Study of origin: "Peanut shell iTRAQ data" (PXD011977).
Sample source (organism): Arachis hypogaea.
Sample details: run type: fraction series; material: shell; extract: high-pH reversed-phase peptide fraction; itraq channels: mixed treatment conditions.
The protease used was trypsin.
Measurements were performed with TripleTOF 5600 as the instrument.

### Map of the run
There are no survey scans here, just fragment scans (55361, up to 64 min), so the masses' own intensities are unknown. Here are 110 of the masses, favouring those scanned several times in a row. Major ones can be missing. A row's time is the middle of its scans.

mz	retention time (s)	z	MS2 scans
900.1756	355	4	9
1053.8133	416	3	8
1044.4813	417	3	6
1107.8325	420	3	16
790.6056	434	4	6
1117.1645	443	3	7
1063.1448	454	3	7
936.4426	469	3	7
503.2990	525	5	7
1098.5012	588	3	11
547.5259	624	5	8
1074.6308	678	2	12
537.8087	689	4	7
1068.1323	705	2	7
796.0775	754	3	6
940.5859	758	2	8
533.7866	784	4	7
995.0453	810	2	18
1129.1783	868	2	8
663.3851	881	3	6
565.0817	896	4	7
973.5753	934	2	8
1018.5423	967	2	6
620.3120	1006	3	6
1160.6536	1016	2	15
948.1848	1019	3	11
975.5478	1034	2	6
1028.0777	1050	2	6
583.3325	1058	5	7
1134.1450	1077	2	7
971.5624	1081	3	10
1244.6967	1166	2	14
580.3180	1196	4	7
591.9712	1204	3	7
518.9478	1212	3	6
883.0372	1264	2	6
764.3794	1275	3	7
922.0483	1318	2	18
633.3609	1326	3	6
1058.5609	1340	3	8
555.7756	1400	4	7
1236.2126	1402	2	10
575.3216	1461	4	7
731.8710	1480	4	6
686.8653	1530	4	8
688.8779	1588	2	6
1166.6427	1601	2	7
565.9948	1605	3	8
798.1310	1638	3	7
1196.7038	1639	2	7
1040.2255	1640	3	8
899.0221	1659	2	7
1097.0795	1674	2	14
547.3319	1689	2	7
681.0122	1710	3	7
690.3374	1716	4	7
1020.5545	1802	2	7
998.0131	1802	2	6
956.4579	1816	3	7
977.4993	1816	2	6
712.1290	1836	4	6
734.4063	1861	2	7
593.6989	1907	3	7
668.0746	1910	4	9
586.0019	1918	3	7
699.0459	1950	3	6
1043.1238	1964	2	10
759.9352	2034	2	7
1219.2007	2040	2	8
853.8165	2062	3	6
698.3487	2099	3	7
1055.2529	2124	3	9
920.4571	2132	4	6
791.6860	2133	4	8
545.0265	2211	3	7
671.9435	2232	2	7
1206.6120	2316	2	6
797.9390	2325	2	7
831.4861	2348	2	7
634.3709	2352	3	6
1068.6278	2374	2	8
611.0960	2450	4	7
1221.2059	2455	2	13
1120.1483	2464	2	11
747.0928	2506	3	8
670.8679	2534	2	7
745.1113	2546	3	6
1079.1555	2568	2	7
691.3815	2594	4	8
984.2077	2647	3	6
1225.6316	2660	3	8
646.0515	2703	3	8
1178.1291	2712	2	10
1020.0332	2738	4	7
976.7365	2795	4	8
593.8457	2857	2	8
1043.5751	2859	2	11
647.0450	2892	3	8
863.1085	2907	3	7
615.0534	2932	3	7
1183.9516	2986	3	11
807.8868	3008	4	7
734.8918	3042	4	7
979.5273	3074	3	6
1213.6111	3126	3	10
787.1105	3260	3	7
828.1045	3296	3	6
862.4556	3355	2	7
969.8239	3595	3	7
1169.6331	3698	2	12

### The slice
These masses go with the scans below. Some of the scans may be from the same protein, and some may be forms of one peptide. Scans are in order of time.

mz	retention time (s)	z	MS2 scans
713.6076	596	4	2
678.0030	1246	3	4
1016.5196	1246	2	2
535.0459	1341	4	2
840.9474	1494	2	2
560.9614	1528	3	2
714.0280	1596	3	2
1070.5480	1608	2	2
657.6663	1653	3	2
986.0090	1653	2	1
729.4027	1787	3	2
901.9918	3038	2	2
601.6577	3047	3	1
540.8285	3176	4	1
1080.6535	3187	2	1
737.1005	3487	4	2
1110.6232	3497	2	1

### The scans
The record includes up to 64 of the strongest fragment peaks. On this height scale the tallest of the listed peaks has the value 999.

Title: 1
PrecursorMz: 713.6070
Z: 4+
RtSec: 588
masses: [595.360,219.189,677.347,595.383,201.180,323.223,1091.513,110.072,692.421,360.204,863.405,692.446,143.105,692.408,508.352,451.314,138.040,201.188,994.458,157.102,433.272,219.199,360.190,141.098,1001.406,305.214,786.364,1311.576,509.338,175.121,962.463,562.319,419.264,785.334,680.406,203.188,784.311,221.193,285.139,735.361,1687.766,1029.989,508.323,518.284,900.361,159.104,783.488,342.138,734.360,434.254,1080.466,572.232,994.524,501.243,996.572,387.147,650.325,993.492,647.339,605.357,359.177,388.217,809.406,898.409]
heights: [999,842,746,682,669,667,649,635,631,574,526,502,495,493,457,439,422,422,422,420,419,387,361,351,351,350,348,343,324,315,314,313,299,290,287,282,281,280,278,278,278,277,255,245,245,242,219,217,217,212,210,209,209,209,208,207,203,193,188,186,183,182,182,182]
Labelled peaks: y1 +K[iTRAQ8plex] (451.314) | y3 +SG (595.383) | y4 +P (692.421) | b1 +[iTRAQ8plex]-Q (433.272) | b2 +E (562.319) | b3 +N[Deamidated] (677.347) | b4 +G (734.360) | b5 +E (863.405) | b6 +V (962.463) | b7 +E (1091.513) | b16^2 (994.458) | b17^2 +A (1029.989) | whole tag (305.214)
Proposed peptide: [iTRAQ8plex]-QEN[Deamidated]GEVELPDRDGGADATPSGK[iTRAQ8plex]
Confidence: confident, 98%
Alternatives: none close
Protein: Serine/threonine-protein phosphatase (Ahy_B08g093826, A0A444Y729)

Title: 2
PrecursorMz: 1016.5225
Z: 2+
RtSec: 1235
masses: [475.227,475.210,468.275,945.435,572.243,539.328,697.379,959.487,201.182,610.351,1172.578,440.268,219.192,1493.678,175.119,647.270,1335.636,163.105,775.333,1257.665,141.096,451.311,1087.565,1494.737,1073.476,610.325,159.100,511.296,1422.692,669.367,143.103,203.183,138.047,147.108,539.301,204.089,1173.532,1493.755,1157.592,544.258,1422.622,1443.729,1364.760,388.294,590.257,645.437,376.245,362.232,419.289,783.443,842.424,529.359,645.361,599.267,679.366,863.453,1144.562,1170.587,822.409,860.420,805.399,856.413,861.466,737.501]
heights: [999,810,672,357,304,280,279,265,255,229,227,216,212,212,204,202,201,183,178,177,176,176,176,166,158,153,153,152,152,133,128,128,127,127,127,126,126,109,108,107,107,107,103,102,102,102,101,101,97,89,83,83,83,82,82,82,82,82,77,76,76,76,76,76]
Labelled peaks: y1 +R (175.119) | y5 (475.227) | y6 +N[Deamidated] (590.257) | y7 +G (647.270) | y8 +Q (775.333) | y10 +GL (945.435) | y11 +Q (1073.476) | y12 +V (1172.578) | y13 +Y (1335.636) | y15 +AS (1493.678) | b1 +[iTRAQ8plex]-Y (468.275) | b3 +AA (610.351) | b4 +S (697.379) | b7 +YVQ (1087.565) | b9 +GL (1257.665) | y6-18 (572.243) | b4-18 (679.366) | b5-18 (842.424)
Proposed peptide: [iTRAQ8plex]-YAASYVQGLQGN[Deamidated]GAGDR
Confidence: leaning, 80%
Alternatives: none close
Protein: Fibronectin type III-like domain-containing protein (Ahy_B04g070162, A0A444ZFA5), if the peptide is right

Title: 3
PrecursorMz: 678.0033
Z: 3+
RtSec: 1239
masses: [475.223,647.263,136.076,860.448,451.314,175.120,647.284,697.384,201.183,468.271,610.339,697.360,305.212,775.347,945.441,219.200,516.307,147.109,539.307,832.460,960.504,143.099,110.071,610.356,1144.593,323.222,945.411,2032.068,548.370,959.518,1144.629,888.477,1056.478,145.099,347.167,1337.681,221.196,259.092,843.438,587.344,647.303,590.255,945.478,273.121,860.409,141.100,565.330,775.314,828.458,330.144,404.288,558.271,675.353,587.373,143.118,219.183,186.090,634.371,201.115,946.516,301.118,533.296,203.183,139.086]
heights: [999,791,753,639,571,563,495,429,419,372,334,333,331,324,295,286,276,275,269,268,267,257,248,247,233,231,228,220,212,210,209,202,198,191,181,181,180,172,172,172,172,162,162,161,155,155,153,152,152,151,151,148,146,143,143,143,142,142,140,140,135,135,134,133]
Labelled peaks: y1 +R (175.120) | y3 +GD (347.167) | y5 +GA (475.223) | y6 +N[Deamidated] (590.255) | y7 +G (647.284) | y8 +Q (775.347) | y10 +GL (945.441) | b1 +[iTRAQ8plex]-Y (468.271) | b2 +A (539.307) | b3 +A (610.356) | b4 +S (697.384) | b5 +Y (860.448) | b6 +V (959.518) | b8 +QG (1144.593) | y2-17 (273.121) | y3-17 (330.144) | y11-17 (1056.478) | Y immonium (136.076) | whole tag (305.212)
Proposed peptide: [iTRAQ8plex]-YAASYVQGLQGN[Deamidated]GAGDR
Confidence: confident, 99%
Alternatives: none close
Protein: Fibronectin type III-like domain-containing protein (Ahy_B04g070162, A0A444ZFA5)

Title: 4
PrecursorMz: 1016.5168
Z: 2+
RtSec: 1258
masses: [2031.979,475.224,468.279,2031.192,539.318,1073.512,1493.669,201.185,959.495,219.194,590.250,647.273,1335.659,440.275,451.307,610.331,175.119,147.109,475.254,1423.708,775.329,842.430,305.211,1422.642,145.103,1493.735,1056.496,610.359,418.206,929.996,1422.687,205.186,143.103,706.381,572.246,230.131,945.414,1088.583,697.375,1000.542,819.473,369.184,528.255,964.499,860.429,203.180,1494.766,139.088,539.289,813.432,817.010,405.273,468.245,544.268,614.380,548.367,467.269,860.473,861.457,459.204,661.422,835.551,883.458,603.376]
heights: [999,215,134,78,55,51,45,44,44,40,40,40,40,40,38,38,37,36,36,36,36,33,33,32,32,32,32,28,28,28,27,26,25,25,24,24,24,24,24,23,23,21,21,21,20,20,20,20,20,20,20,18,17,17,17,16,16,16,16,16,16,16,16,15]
The same neutral mass as scan 3, at another charge and at about the same time. Recurring here: scan 3's b3, b4, b5, y1, y5, y6, y7 and y8.
Labelled peaks: y1 +R (175.119) | y4 +AGD (418.206) | y5 +G (475.224) | y6 +N[Deamidated] (590.250) | y7 +G (647.273) | y8 +Q (775.329) | y11 +QGL (1073.512) | y14 +SYV (1422.642) | y15 +A (1493.669) | b1 +[iTRAQ8plex]-Y (468.279) | b2 +A (539.318) | b3 +A (610.359) | b4 +S (697.375) | b5 +Y (860.429) | y6-18 (572.246) | y11-18^2 (528.255) | b5-18 (842.430) | a1 (440.275) | whole tag (305.211)
Proposed peptide: [iTRAQ8plex]-YAASYVQGLQGN[Deamidated]GAGDR
Confidence: fairly confident, 90%
Alternatives: none close
Protein: Fibronectin type III-like domain-containing protein (Ahy_B04g070162, A0A444ZFA5)

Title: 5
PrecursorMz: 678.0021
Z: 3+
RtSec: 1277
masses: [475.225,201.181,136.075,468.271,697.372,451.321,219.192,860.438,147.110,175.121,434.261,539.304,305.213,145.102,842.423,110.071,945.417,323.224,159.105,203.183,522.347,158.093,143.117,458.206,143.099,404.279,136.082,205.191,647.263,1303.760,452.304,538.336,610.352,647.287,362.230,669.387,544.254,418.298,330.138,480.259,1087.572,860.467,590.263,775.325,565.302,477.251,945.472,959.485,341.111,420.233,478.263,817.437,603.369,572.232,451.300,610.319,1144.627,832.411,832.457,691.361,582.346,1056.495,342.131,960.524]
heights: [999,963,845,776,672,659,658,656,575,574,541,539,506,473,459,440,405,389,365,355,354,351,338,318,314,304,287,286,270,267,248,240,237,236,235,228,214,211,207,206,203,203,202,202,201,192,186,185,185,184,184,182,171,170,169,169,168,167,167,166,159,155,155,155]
Same precursor as scan 3. Shared peaks include that scan's b1, b2, b3, b4, b5, y1, y5 and y6.
Labelled peaks: y1 +R (175.121) | y5 (475.225) | y6 +N[Deamidated] (590.263) | y7 +G (647.263) | y8 +Q (775.325) | y10 +GL (945.417) | b1 +[iTRAQ8plex]-Y (468.271) | b2 +A (539.304) | b3 +A (610.352) | b4 +S (697.372) | b5 +Y (860.438) | b7 +VQ (1087.572) | y1-17 (158.093) | y3-17 (330.138) | y5-17 (458.206) | y6-18 (572.232) | b5-18 (842.423) | a3 (582.346) | Y immonium (136.075) | whole tag (305.213)
Proposed peptide: [iTRAQ8plex]-YAASYVQGLQGN[Deamidated]GAGDR
Confidence: confident, 98%
Alternatives: none close
Protein: Fibronectin type III-like domain-containing protein (Ahy_B04g070162, A0A444ZFA5)

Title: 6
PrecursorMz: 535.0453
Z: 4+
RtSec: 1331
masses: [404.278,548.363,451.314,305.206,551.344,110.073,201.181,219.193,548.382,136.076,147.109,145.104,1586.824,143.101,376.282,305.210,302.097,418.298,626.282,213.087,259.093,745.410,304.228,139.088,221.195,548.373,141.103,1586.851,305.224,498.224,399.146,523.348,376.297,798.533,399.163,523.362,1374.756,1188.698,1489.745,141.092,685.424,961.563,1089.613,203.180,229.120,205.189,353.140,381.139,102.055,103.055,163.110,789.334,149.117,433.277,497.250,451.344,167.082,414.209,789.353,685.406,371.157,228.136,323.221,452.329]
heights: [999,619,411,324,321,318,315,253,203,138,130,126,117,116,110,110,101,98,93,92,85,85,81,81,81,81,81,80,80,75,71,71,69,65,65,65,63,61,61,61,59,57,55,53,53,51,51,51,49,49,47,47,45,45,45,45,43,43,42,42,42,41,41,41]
Labelled peaks: y1 +K[iTRAQ8plex] (451.314) | y2 +P (548.373) | y3 +H (685.424) | y5 +YL (961.563) | y6 +Q (1089.613) | y7 +V (1188.698) | y9 +GE (1374.756) | y11 +PN[Deamidated] (1586.851) | b1 +[iTRAQ8plex]-V (404.278) | b2 +F (551.344) | a1 (376.282) | a2 (523.348) | internal N[Deamidated]GE (302.097) | internal PN[Deamidated]GE (399.146) | internal YLH (414.209) | E immonium (102.055) | H immonium (110.073) | Y immonium (136.076) | whole tag (305.210)
Proposed peptide: [iTRAQ8plex]-VFPN[Deamidated]GEVQYLHPK[iTRAQ8plex]
Confidence: fairly confident, 85%
Alternatives: [iTRAQ8plex]-VFPNGEVQYLHPK[iTRAQ8plex] isolated at M+1 [doubtful, 10%]
Protein: Photosystem I reaction center subunit II, chloroplastic (Ahy_B09g095808, A0A444XGJ6)

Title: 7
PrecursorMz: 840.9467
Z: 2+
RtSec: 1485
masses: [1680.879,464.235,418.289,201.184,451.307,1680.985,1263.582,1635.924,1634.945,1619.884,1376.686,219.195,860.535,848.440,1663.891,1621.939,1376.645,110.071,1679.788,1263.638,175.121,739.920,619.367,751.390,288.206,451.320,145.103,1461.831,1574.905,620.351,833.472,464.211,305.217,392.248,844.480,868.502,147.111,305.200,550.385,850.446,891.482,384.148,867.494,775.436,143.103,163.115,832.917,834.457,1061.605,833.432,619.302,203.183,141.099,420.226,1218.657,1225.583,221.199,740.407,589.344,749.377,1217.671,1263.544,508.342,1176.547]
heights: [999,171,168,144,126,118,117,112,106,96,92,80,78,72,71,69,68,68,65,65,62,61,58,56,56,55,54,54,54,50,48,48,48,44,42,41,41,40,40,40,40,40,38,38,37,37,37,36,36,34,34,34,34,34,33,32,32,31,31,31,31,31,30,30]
Labelled peaks: y1 +R (175.121) | y4 +MGT (464.235) | y8 (848.440) | y11 +NVD (1176.547) | y12 +S (1263.582) | b1 +[iTRAQ8plex]-L (418.289) | b3 +SN (619.367) | b5 +VD (833.472) | b9 (1217.671)
Proposed peptide: [iTRAQ8plex]-LSNVDVGIDMGTR
Confidence: confident, 99%
Alternatives: none close
Protein: ABC transporter domain-containing protein (Ahy_B01g054655, A0A445AU38)

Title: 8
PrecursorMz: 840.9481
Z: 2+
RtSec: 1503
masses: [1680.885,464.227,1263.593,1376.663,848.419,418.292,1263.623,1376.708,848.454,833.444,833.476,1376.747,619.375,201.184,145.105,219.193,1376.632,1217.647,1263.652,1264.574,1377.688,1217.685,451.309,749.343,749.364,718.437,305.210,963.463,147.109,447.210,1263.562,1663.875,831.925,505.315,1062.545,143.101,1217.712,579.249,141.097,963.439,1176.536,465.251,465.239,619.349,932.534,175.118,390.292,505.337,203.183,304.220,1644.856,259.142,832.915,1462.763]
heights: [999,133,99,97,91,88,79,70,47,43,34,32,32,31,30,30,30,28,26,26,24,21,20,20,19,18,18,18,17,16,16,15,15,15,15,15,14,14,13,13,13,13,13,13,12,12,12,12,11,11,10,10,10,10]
The same precursor as scan 7 and at about the same time. Shared peaks include that scan's b1, b3, b5, b9, y1, y4 and y12.
Labelled peaks: y1 +R (175.118) | y4 +MGT (464.227) | y5 +D (579.249) | y7 +GI (749.364) | y8 +V (848.419) | y9 +D (963.463) | y10 +V (1062.545) | y12 +SN (1263.593) | b1 +[iTRAQ8plex]-L (418.292) | b2 +S (505.337) | b3 +N (619.375) | b4 +V (718.437) | b5 +D (833.476) | b6 +V (932.534) | b9 +GID (1217.685) | y2-17 (259.142) | y4-17 (447.210) | precursor (1680.885) | whole tag (305.210)
Proposed peptide: [iTRAQ8plex]-LSNVDVGIDMGTR
Confidence: confident, 99%
Alternatives: none close
Protein: ABC transporter domain-containing protein (Ahy_B01g054655, A0A445AU38)

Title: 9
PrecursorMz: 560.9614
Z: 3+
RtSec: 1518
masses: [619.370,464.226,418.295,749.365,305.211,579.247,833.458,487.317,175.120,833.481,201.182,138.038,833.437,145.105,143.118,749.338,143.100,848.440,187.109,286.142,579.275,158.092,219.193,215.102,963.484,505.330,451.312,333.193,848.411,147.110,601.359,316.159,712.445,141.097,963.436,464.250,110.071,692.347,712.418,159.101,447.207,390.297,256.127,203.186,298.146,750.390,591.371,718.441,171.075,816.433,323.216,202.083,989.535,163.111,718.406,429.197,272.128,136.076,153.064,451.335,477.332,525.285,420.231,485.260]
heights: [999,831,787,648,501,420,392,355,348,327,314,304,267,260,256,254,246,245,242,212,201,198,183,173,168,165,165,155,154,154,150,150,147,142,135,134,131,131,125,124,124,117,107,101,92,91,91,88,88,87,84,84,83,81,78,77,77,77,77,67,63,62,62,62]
Same neutral mass as scan 7, at another charge. The peaks in common include that scan's b1, b3, b5, y1, y4 and y8.
Labelled peaks: y1 +R (175.120) | y3 +GT (333.193) | y4 +M (464.226) | y5 +D (579.247) | y6 +I (692.347) | y7 +G (749.365) | y8 +V (848.440) | b1 +[iTRAQ8plex]-L (418.295) | b2 +S (505.330) | b3 +N (619.370) | b4 +V (718.441) | b5 +D (833.458) | y1-17 (158.092) | y3-17 (316.159) | y4-17 (447.207) | b2-18 (487.317) | b3-18 (601.359) | b5-17 (816.433) | a1 (390.297) | a2 (477.332) | a3 (591.371) | internal VD-28 (187.109) | internal SN (202.083) | internal VD (215.102) | internal GID (286.142) | whole tag (305.211)
Proposed peptide: [iTRAQ8plex]-LSNVDVGIDMGTR
Confidence: confident, 99%
Alternatives: none close
Protein: ABC transporter domain-containing protein (Ahy_B01g054655, A0A445AU38)

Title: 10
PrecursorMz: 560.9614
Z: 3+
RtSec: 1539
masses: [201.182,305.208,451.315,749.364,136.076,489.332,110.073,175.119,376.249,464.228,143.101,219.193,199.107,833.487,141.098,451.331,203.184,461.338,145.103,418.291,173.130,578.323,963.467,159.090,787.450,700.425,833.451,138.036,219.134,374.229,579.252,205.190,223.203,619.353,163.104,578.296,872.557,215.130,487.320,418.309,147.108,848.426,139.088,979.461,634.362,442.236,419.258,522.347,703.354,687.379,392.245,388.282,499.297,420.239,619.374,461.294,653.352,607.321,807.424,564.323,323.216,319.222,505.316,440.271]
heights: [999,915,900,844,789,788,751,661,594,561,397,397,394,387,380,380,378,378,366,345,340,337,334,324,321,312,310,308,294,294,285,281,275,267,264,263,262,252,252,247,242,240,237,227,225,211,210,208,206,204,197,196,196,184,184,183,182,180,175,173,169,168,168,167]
The same precursor as scan 9 and at about the same time. Shared peaks include that scan's b1, b3, b5, y1, y4, y5, y7 and y8.
Labelled peaks: y1 +R (175.119) | y4 +MGT (464.228) | y5 +D (579.252) | y7 +GI (749.364) | y8 +V (848.426) | y9 +D (963.467) | b1 +[iTRAQ8plex]-L (418.291) | b3 +SN (619.374) | b5 +VD (833.451) | b2-18 (487.320) | b4-18 (700.425)
Proposed peptide: [iTRAQ8plex]-LSNVDVGIDMGTR
Confidence: confident, 99%
Alternatives: none close
Protein: ABC transporter domain-containing protein (Ahy_B01g054655, A0A445AU38)

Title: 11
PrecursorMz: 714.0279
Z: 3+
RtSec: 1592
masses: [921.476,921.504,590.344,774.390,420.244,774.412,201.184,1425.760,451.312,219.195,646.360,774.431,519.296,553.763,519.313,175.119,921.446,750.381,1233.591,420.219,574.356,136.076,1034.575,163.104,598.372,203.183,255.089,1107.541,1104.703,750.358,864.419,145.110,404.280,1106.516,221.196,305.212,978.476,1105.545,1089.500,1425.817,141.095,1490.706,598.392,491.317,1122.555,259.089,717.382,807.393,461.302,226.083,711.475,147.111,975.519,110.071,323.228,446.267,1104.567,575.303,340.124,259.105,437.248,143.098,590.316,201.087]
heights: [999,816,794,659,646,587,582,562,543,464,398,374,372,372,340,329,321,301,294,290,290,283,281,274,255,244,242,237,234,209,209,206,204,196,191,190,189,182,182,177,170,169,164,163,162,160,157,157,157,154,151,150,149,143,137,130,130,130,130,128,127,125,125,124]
Labelled peaks: y1 +R (175.119) | y4 +IAS (446.267) | y5 +E (575.303) | y6 +A (646.360) | y7 +A (717.382) | y8 +G (774.412) | y9 +F (921.476) | y10 +L (1034.575) | b1 +[iTRAQ8plex]-D (420.244) | b2 +V (519.313) | b3 +A (590.344) | b4 +C[Carbamidomethyl] (750.381) | b5 +G (807.393) | b6 +G (864.419) | b7 +N (978.476) | b8 +Q (1106.516) | b8-17 (1089.500) | a2 (491.317) | whole tag (305.212)
Proposed peptide: [iTRAQ8plex]-DVAC[Carbamidomethyl]GGNQLFGAAEIASR
Confidence: confident, 99%
Alternatives: none close
Protein: Fibronectin type III-like domain-containing protein (Ahy_B04g070162, A0A444ZFA5)

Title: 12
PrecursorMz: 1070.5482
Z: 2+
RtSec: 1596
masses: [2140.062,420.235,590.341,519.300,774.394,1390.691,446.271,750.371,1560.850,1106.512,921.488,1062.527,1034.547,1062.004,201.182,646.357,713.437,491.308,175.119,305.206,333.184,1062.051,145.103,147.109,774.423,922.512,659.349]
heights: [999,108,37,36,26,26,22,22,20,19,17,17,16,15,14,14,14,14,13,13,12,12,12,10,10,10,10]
The same neutral mass as scan 11, in a different charge state and at about the same time. Recurring here: scan 11's b3, b4, b8, y1, y4, y6, y8 and y9.
Labelled peaks: y1 +R (175.119) | y3 +AS (333.184) | y4 +I (446.271) | y6 +AE (646.357) | y8 +GA (774.423) | y9 +F (921.488) | y10 +L (1034.547) | y14 (1390.691) | b1 +[iTRAQ8plex]-D (420.235) | b2 +V (519.300) | b3 +A (590.341) | b4 +C[Carbamidomethyl] (750.371) | b8 (1106.512) | a2 (491.308) | precursor-17^2 (1062.004) | precursor (2140.062)
Proposed peptide: [iTRAQ8plex]-DVAC[Carbamidomethyl]GGNQLFGAAEIASR
Confidence: confident, 99%
Alternatives: none close
Protein: Fibronectin type III-like domain-containing protein (Ahy_B04g070162, A0A444ZFA5)

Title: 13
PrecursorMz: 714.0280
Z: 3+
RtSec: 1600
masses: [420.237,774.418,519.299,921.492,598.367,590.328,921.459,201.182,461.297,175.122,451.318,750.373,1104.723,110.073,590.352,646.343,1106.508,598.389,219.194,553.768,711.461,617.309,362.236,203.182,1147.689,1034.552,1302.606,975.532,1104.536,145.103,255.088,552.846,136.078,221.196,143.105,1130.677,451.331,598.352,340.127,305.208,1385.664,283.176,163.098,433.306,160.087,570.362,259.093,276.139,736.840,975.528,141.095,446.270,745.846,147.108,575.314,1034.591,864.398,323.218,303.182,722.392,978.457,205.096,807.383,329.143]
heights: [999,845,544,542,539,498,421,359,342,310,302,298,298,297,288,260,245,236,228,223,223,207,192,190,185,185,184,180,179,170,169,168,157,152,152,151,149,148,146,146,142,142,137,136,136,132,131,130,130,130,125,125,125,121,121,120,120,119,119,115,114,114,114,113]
The same precursor as scan 11 and at about the same time. Shared peaks include that scan's b7, b8, y1, y4, y5, y8, y9 and y10.
Labelled peaks: y1 +R (175.122) | y4 +IAS (446.270) | y5 +E (575.314) | y6 +A (646.343) | y8 +GA (774.418) | y9 +F (921.492) | y10 +L (1034.552) | b1 +[iTRAQ8plex]-D (420.237) | b2 +V (519.299) | b3 +A (590.352) | b4 +C[Carbamidomethyl] (750.373) | b5 +G (807.383) | b7 +GN (978.457) | b8 +Q (1106.508) | internal GAAE (329.143)
Proposed peptide: [iTRAQ8plex]-DVAC[Carbamidomethyl]GGNQLFGAAEIASR
Confidence: confident, 99%
Alternatives: none close
Protein: Fibronectin type III-like domain-containing protein (Ahy_B04g070162, A0A444ZFA5)

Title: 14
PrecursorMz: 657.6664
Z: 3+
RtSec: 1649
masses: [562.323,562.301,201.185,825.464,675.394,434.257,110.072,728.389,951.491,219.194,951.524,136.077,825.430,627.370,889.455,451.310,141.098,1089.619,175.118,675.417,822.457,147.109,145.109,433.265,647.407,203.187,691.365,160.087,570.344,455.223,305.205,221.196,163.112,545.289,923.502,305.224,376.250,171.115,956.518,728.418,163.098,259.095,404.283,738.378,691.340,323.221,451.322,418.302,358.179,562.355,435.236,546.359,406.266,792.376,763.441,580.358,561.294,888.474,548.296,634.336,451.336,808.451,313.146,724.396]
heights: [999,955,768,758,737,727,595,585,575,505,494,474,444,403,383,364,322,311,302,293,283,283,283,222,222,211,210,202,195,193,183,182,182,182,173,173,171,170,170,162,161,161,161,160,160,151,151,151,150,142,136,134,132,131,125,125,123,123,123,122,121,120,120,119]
Labelled peaks: y1 +R (175.118) | y3 +IM[Oxidation] (435.236) | y6 +GAA (634.336) | y7 +G (691.365) | y9 +PT (889.455) | b1 +[iTRAQ8plex]-E (434.257) | b2 +Q (562.323) | b3 +I (675.394) | b4 +F (822.457) | b5 +E (951.524) | y9-64 (825.464) | b2-17 (545.289) | a1 (406.266) | a3 (647.407) | internal PTGGAA (455.223)
Proposed peptide: [iTRAQ8plex]-EQIFEMPTGGAAIM[Oxidation]R
Confidence: confident, 99%
Alternatives: none close
Protein: Photosystem I reaction center subunit II, chloroplastic (Ahy_B09g095808, A0A444XGJ6)

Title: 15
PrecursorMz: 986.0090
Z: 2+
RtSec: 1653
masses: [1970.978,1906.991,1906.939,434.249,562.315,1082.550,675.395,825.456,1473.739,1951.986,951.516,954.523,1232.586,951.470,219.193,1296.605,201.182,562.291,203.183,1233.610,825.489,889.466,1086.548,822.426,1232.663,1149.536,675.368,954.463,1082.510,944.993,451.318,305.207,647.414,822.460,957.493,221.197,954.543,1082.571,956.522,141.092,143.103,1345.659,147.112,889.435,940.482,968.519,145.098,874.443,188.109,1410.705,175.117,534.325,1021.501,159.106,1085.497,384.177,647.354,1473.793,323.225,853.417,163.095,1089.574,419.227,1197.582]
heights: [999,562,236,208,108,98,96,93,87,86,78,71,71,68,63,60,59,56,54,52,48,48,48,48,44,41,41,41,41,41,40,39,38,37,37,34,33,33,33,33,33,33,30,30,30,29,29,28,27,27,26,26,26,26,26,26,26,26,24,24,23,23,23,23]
Same neutral mass as scan 14, in a different charge state and at about the same time. Shared peaks include that scan's b1, b2, b3, b4, b5, y1 and y9.
Labelled peaks: y1 +R (175.117) | y9 (889.466) | y11 +EM (1149.536) | y12 +F (1296.605) | b1 +[iTRAQ8plex]-E (434.249) | b2 +Q (562.315) | b3 +I (675.395) | b4 +F (822.460) | b5 +E (951.516) | b6 +M (1082.550) | y9-64 (825.456) | y14-64 (1473.739) | a2 (534.325) | a3 (647.414)
Proposed peptide: [iTRAQ8plex]-EQIFEMPTGGAAIM[Oxidation]R
Confidence: fairly confident, 95%
Alternatives: none close
Protein: Photosystem I reaction center subunit II, chloroplastic (Ahy_B09g095808, A0A444XGJ6)

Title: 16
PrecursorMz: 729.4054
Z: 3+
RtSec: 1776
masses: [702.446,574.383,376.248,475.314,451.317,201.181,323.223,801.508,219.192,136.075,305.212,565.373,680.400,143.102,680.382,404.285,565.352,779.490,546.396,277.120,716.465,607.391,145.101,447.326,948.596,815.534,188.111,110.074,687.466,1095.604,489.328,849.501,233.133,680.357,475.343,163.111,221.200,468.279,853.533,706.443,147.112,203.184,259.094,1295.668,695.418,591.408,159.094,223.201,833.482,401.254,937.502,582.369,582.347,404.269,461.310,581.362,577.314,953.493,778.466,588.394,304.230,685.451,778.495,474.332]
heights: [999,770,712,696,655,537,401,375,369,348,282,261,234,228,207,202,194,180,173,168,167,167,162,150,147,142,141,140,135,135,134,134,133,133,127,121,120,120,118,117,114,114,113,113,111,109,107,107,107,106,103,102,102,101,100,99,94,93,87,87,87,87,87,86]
Labelled peaks: y1 +K[iTRAQ8plex] (451.317) | y2 +M (582.369) | y4 +PV (778.466) | b1 +[iTRAQ8plex]-V (404.285) | b2 +G (461.310) | b3 +I (574.383) | b4 +I (687.466) | b10 (1295.668) | a3 (546.396) | whole tag (305.212)
Proposed peptide: [iTRAQ8plex]-VGIIM[Oxidation]GSDSDLPVMK[iTRAQ8plex]
Confidence: fairly confident, 95%
Alternatives: none close
Protein: phosphoribosylaminoimidazole carboxylase (Ahy_B09g097121, A0A444XNG7)

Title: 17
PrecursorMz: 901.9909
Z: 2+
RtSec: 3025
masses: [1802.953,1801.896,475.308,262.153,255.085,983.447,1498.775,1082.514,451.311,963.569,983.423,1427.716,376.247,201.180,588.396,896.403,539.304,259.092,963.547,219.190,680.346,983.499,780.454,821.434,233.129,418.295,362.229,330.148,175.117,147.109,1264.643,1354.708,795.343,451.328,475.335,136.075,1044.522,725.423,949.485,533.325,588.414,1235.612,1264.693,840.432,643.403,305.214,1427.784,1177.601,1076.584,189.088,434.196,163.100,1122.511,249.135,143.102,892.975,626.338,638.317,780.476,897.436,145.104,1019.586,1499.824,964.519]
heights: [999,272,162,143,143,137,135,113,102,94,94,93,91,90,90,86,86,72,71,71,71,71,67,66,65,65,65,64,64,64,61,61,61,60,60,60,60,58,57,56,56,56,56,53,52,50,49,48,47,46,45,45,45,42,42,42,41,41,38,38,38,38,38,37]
Labelled peaks: y1 +R (175.117) | y8 (963.547) | y11 +SVD (1264.643) | y12 +Y (1427.716) | b1 +[iTRAQ8plex]-A (376.247) | b2 +Y (539.304) | b3 +S (626.338) | b5 +VD (840.432) | b7 +FG (1044.522) | precursor-18^2 (892.975) | precursor (1802.953) | Y immonium (136.075)
Proposed peptide: [iTRAQ8plex]-AYSVDFGPFNILR
Confidence: confident, 99%
Alternatives: none close
Protein: Ubiquinone biosynthesis monooxygenase COQ6, mitochondrial (COQ6, A0A444ZNL2)

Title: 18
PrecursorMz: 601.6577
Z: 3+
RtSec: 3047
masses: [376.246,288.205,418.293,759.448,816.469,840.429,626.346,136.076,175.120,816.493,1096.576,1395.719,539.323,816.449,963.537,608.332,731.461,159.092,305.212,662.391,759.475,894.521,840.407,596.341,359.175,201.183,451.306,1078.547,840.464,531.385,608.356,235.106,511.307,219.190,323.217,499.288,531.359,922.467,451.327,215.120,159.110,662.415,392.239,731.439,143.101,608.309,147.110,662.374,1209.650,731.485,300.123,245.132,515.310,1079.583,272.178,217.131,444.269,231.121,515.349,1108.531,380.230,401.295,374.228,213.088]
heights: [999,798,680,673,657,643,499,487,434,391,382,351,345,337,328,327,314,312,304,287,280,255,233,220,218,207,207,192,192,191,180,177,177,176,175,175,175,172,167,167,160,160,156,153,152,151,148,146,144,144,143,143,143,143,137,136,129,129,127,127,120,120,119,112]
Same neutral mass as scan 17, at another charge and at about the same time. Shared peaks include scan 17's b1, b3, b5, y1 and y8.
Labelled peaks: y1 +R (175.120) | y2 +L (288.205) | y5 +FNI (662.391) | y6 +P (759.448) | y6^2 (380.230) | y7 +G (816.469) | y8 +F (963.537) | y9 +D (1078.547) | b1 +[iTRAQ8plex]-A (376.246) | b2 +Y (539.323) | b3 +S (626.346) | b5 +VD (840.429) | b3-18 (608.332) | Y immonium (136.076) | whole tag (305.212)
Proposed peptide: [iTRAQ8plex]-AYSVDFGPFNILR
Confidence: confident, 99%
Alternatives: none close
Protein: Ubiquinone biosynthesis monooxygenase COQ6, mitochondrial (COQ6, A0A444ZNL2)

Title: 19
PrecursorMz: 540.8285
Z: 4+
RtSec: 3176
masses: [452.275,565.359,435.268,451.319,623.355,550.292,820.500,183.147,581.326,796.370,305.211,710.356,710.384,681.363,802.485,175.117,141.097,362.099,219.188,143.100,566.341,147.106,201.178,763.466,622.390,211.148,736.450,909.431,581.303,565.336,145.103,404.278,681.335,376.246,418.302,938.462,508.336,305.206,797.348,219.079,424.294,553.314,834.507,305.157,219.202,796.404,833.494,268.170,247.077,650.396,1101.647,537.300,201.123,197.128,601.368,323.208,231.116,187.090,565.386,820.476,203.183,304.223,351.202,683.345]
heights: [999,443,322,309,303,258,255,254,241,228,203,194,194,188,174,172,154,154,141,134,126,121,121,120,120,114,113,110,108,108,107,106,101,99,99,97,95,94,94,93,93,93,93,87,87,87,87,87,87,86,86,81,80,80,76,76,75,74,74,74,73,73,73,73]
Labelled peaks: y1 +K[iTRAQ8plex] (451.319) | y2 +D (566.341) | y3 +G (623.355) | y4 +I (736.450) | y5 +P (833.494) | y9^2 (622.390) | b1 +[iTRAQ8plex]-F (452.275) | b2 +L (565.359) | b4 +PT (763.466) | b5 +G (820.476) | b8 +PIA (1101.647) | b5-18 (802.485) | a1 (424.294) | internal PTGPIA (537.300) | whole tag (305.211)
Proposed peptide: [iTRAQ8plex]-FLPTGPIALLPIGDK[iTRAQ8plex]
Confidence: confident, 99%
Alternatives: none close
Protein: Ubiquinone biosynthesis monooxygenase COQ6, mitochondrial (COQ6, A0A444ZNL2)

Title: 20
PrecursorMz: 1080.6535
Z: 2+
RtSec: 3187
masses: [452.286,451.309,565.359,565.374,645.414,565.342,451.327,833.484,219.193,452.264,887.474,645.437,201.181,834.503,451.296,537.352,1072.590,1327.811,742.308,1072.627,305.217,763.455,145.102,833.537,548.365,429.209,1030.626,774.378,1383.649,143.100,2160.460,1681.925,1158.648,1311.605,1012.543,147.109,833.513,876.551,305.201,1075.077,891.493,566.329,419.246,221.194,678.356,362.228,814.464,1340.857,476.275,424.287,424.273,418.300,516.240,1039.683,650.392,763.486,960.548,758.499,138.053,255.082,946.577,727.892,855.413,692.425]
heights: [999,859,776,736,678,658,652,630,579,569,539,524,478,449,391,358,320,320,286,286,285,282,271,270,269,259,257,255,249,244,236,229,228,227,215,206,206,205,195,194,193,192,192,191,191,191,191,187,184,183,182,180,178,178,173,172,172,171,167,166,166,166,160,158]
Same neutral mass as scan 19, in a different charge state and at about the same time. Recurring here: that scan's b1, b2, b4, y1 and y5.
Labelled peaks: y1 +K[iTRAQ8plex] (451.327) | y5 (833.513) | y6 +L (946.577) | y10 (1340.857) | b1 +[iTRAQ8plex]-F (452.286) | b2 +L (565.359) | b4 +PT (763.455) | b7 +GPI (1030.626) | b10 +ALL (1327.811) | a1 (424.287)
Proposed peptide: [iTRAQ8plex]-FLPTGPIALLPIGDK[iTRAQ8plex]
Confidence: confident, 99%
Alternatives: none close
Protein: Ubiquinone biosynthesis monooxygenase COQ6, mitochondrial (COQ6, A0A444ZNL2)

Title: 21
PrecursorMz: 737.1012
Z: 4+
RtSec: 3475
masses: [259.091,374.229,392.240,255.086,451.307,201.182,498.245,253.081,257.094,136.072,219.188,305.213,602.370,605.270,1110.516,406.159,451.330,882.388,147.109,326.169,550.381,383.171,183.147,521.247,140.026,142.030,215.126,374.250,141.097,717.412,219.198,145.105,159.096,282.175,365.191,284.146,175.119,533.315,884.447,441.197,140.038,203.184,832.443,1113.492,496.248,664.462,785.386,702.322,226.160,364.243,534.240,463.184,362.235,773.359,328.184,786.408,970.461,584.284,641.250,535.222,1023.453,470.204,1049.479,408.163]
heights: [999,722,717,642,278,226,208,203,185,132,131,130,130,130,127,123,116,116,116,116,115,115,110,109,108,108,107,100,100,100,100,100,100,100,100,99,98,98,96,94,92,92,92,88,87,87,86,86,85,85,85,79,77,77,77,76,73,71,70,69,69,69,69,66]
Labelled peaks: none made
Proposed peptide: no peptide assigned

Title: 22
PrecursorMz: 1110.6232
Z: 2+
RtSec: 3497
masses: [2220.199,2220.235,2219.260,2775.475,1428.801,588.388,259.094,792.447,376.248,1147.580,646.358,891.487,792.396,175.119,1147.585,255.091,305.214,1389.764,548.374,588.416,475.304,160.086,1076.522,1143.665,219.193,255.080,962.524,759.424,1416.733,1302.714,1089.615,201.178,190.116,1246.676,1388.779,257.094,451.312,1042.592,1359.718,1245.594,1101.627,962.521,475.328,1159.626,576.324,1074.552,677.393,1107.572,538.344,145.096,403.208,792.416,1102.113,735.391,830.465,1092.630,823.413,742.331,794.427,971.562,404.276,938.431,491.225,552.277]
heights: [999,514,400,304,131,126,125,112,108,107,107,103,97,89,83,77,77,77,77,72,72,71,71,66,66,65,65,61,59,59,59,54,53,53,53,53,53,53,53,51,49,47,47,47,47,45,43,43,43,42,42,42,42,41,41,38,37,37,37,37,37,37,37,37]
Labelled peaks: y1 +R (175.119) | y3 +MP (403.208) | y7 (830.465) | y10 +SLL (1143.665) | y13 +GID (1428.801) | b1 +[iTRAQ8plex]-A (376.248) | b5 (792.447) | y12-18^2 (677.393) | precursor-18^2 (1101.627) | precursor-17^2 (1102.113) | precursor (2220.235) | whole tag (305.214)
Proposed peptide: [iTRAQ8plex]-ASTLDGIDSLLSIVQMPR
Confidence: fairly confident, 90%
Alternatives: none close
Protein: phosphoribosylaminoimidazole carboxylase (Ahy_B09g097121, A0A444XNG7)

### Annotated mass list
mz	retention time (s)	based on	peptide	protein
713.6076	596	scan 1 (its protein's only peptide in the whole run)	[iTRAQ8plex]-QEN[Deamidated]GEVELPDRDGGADATPSGK[iTRAQ8plex]	Serine/threonine-protein phosphatase (A0A444Y729) (rests on one peptide)
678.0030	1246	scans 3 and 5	[iTRAQ8plex]-YAASYVQGLQGN[Deamidated]GAGDR	Fibronectin type III-like domain-containing protein (A0A444ZFA5)
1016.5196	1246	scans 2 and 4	[iTRAQ8plex]-YAASYVQGLQGN[Deamidated]GAGDR	Fibronectin type III-like domain-containing protein (A0A444ZFA5)
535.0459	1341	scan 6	[iTRAQ8plex]-VFPN[Deamidated]GEVQYLHPK[iTRAQ8plex]	Photosystem I reaction center subunit II, chloroplastic (A0A444XGJ6)
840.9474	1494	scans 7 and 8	[iTRAQ8plex]-LSNVDVGIDMGTR	ABC transporter domain-containing protein (A0A445AU38)
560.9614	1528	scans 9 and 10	[iTRAQ8plex]-LSNVDVGIDMGTR	ABC transporter domain-containing protein (A0A445AU38)
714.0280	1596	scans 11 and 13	[iTRAQ8plex]-DVAC[Carbamidomethyl]GGNQLFGAAEIASR	Fibronectin type III-like domain-containing protein (A0A444ZFA5)
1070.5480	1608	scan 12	[iTRAQ8plex]-DVAC[Carbamidomethyl]GGNQLFGAAEIASR	Fibronectin type III-like domain-containing protein (A0A444ZFA5)
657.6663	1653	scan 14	[iTRAQ8plex]-EQIFEMPTGGAAIM[Oxidation]R	Photosystem I reaction center subunit II, chloroplastic (A0A444XGJ6)
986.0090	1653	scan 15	[iTRAQ8plex]-EQIFEMPTGGAAIM[Oxidation]R	Photosystem I reaction center subunit II, chloroplastic (A0A444XGJ6)
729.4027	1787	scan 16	[iTRAQ8plex]-VGIIM[Oxidation]GSDSDLPVMK[iTRAQ8plex]	phosphoribosylaminoimidazole carboxylase (A0A444XNG7)
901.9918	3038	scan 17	[iTRAQ8plex]-AYSVDFGPFNILR	COQ6
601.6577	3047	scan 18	[iTRAQ8plex]-AYSVDFGPFNILR	COQ6
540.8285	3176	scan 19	[iTRAQ8plex]-FLPTGPIALLPIGDK[iTRAQ8plex]	COQ6
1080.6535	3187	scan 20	[iTRAQ8plex]-FLPTGPIALLPIGDK[iTRAQ8plex]	COQ6
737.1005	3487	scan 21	not assigned	-
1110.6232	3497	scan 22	[iTRAQ8plex]-ASTLDGIDSLLSIVQMPR	phosphoribosylaminoimidazole carboxylase (A0A444XNG7)

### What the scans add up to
- Scans 3, 4, 5, 11, 12 and 13: 2 peptides of Fibronectin type III-like domain-containing protein (Ahy_B04g070162, A0A444ZFA5). These scans cover residues 254-270 and 532-549 of its 841 residues. Scan 2 may belong here too.
- Scans 6, 14 and 15: 2 peptides of Photosystem I reaction center subunit II, chloroplastic (Ahy_B09g095808, A0A444XGJ6). These scans cover residues 109-123 and 157-169 of its 210 residues.
- Scans 16 and 22: 2 peptides of phosphoribosylaminoimidazole carboxylase (Ahy_B09g097121, A0A444XNG7). These scans cover residues 475-489 and 560-577 of its 640 residues.
- Scans 17, 18, 19 and 20: 2 peptides of Ubiquinone biosynthesis monooxygenase COQ6, mitochondrial (COQ6, A0A444ZNL2). These scans cover residues 284-298 and 467-479 of its 510 residues.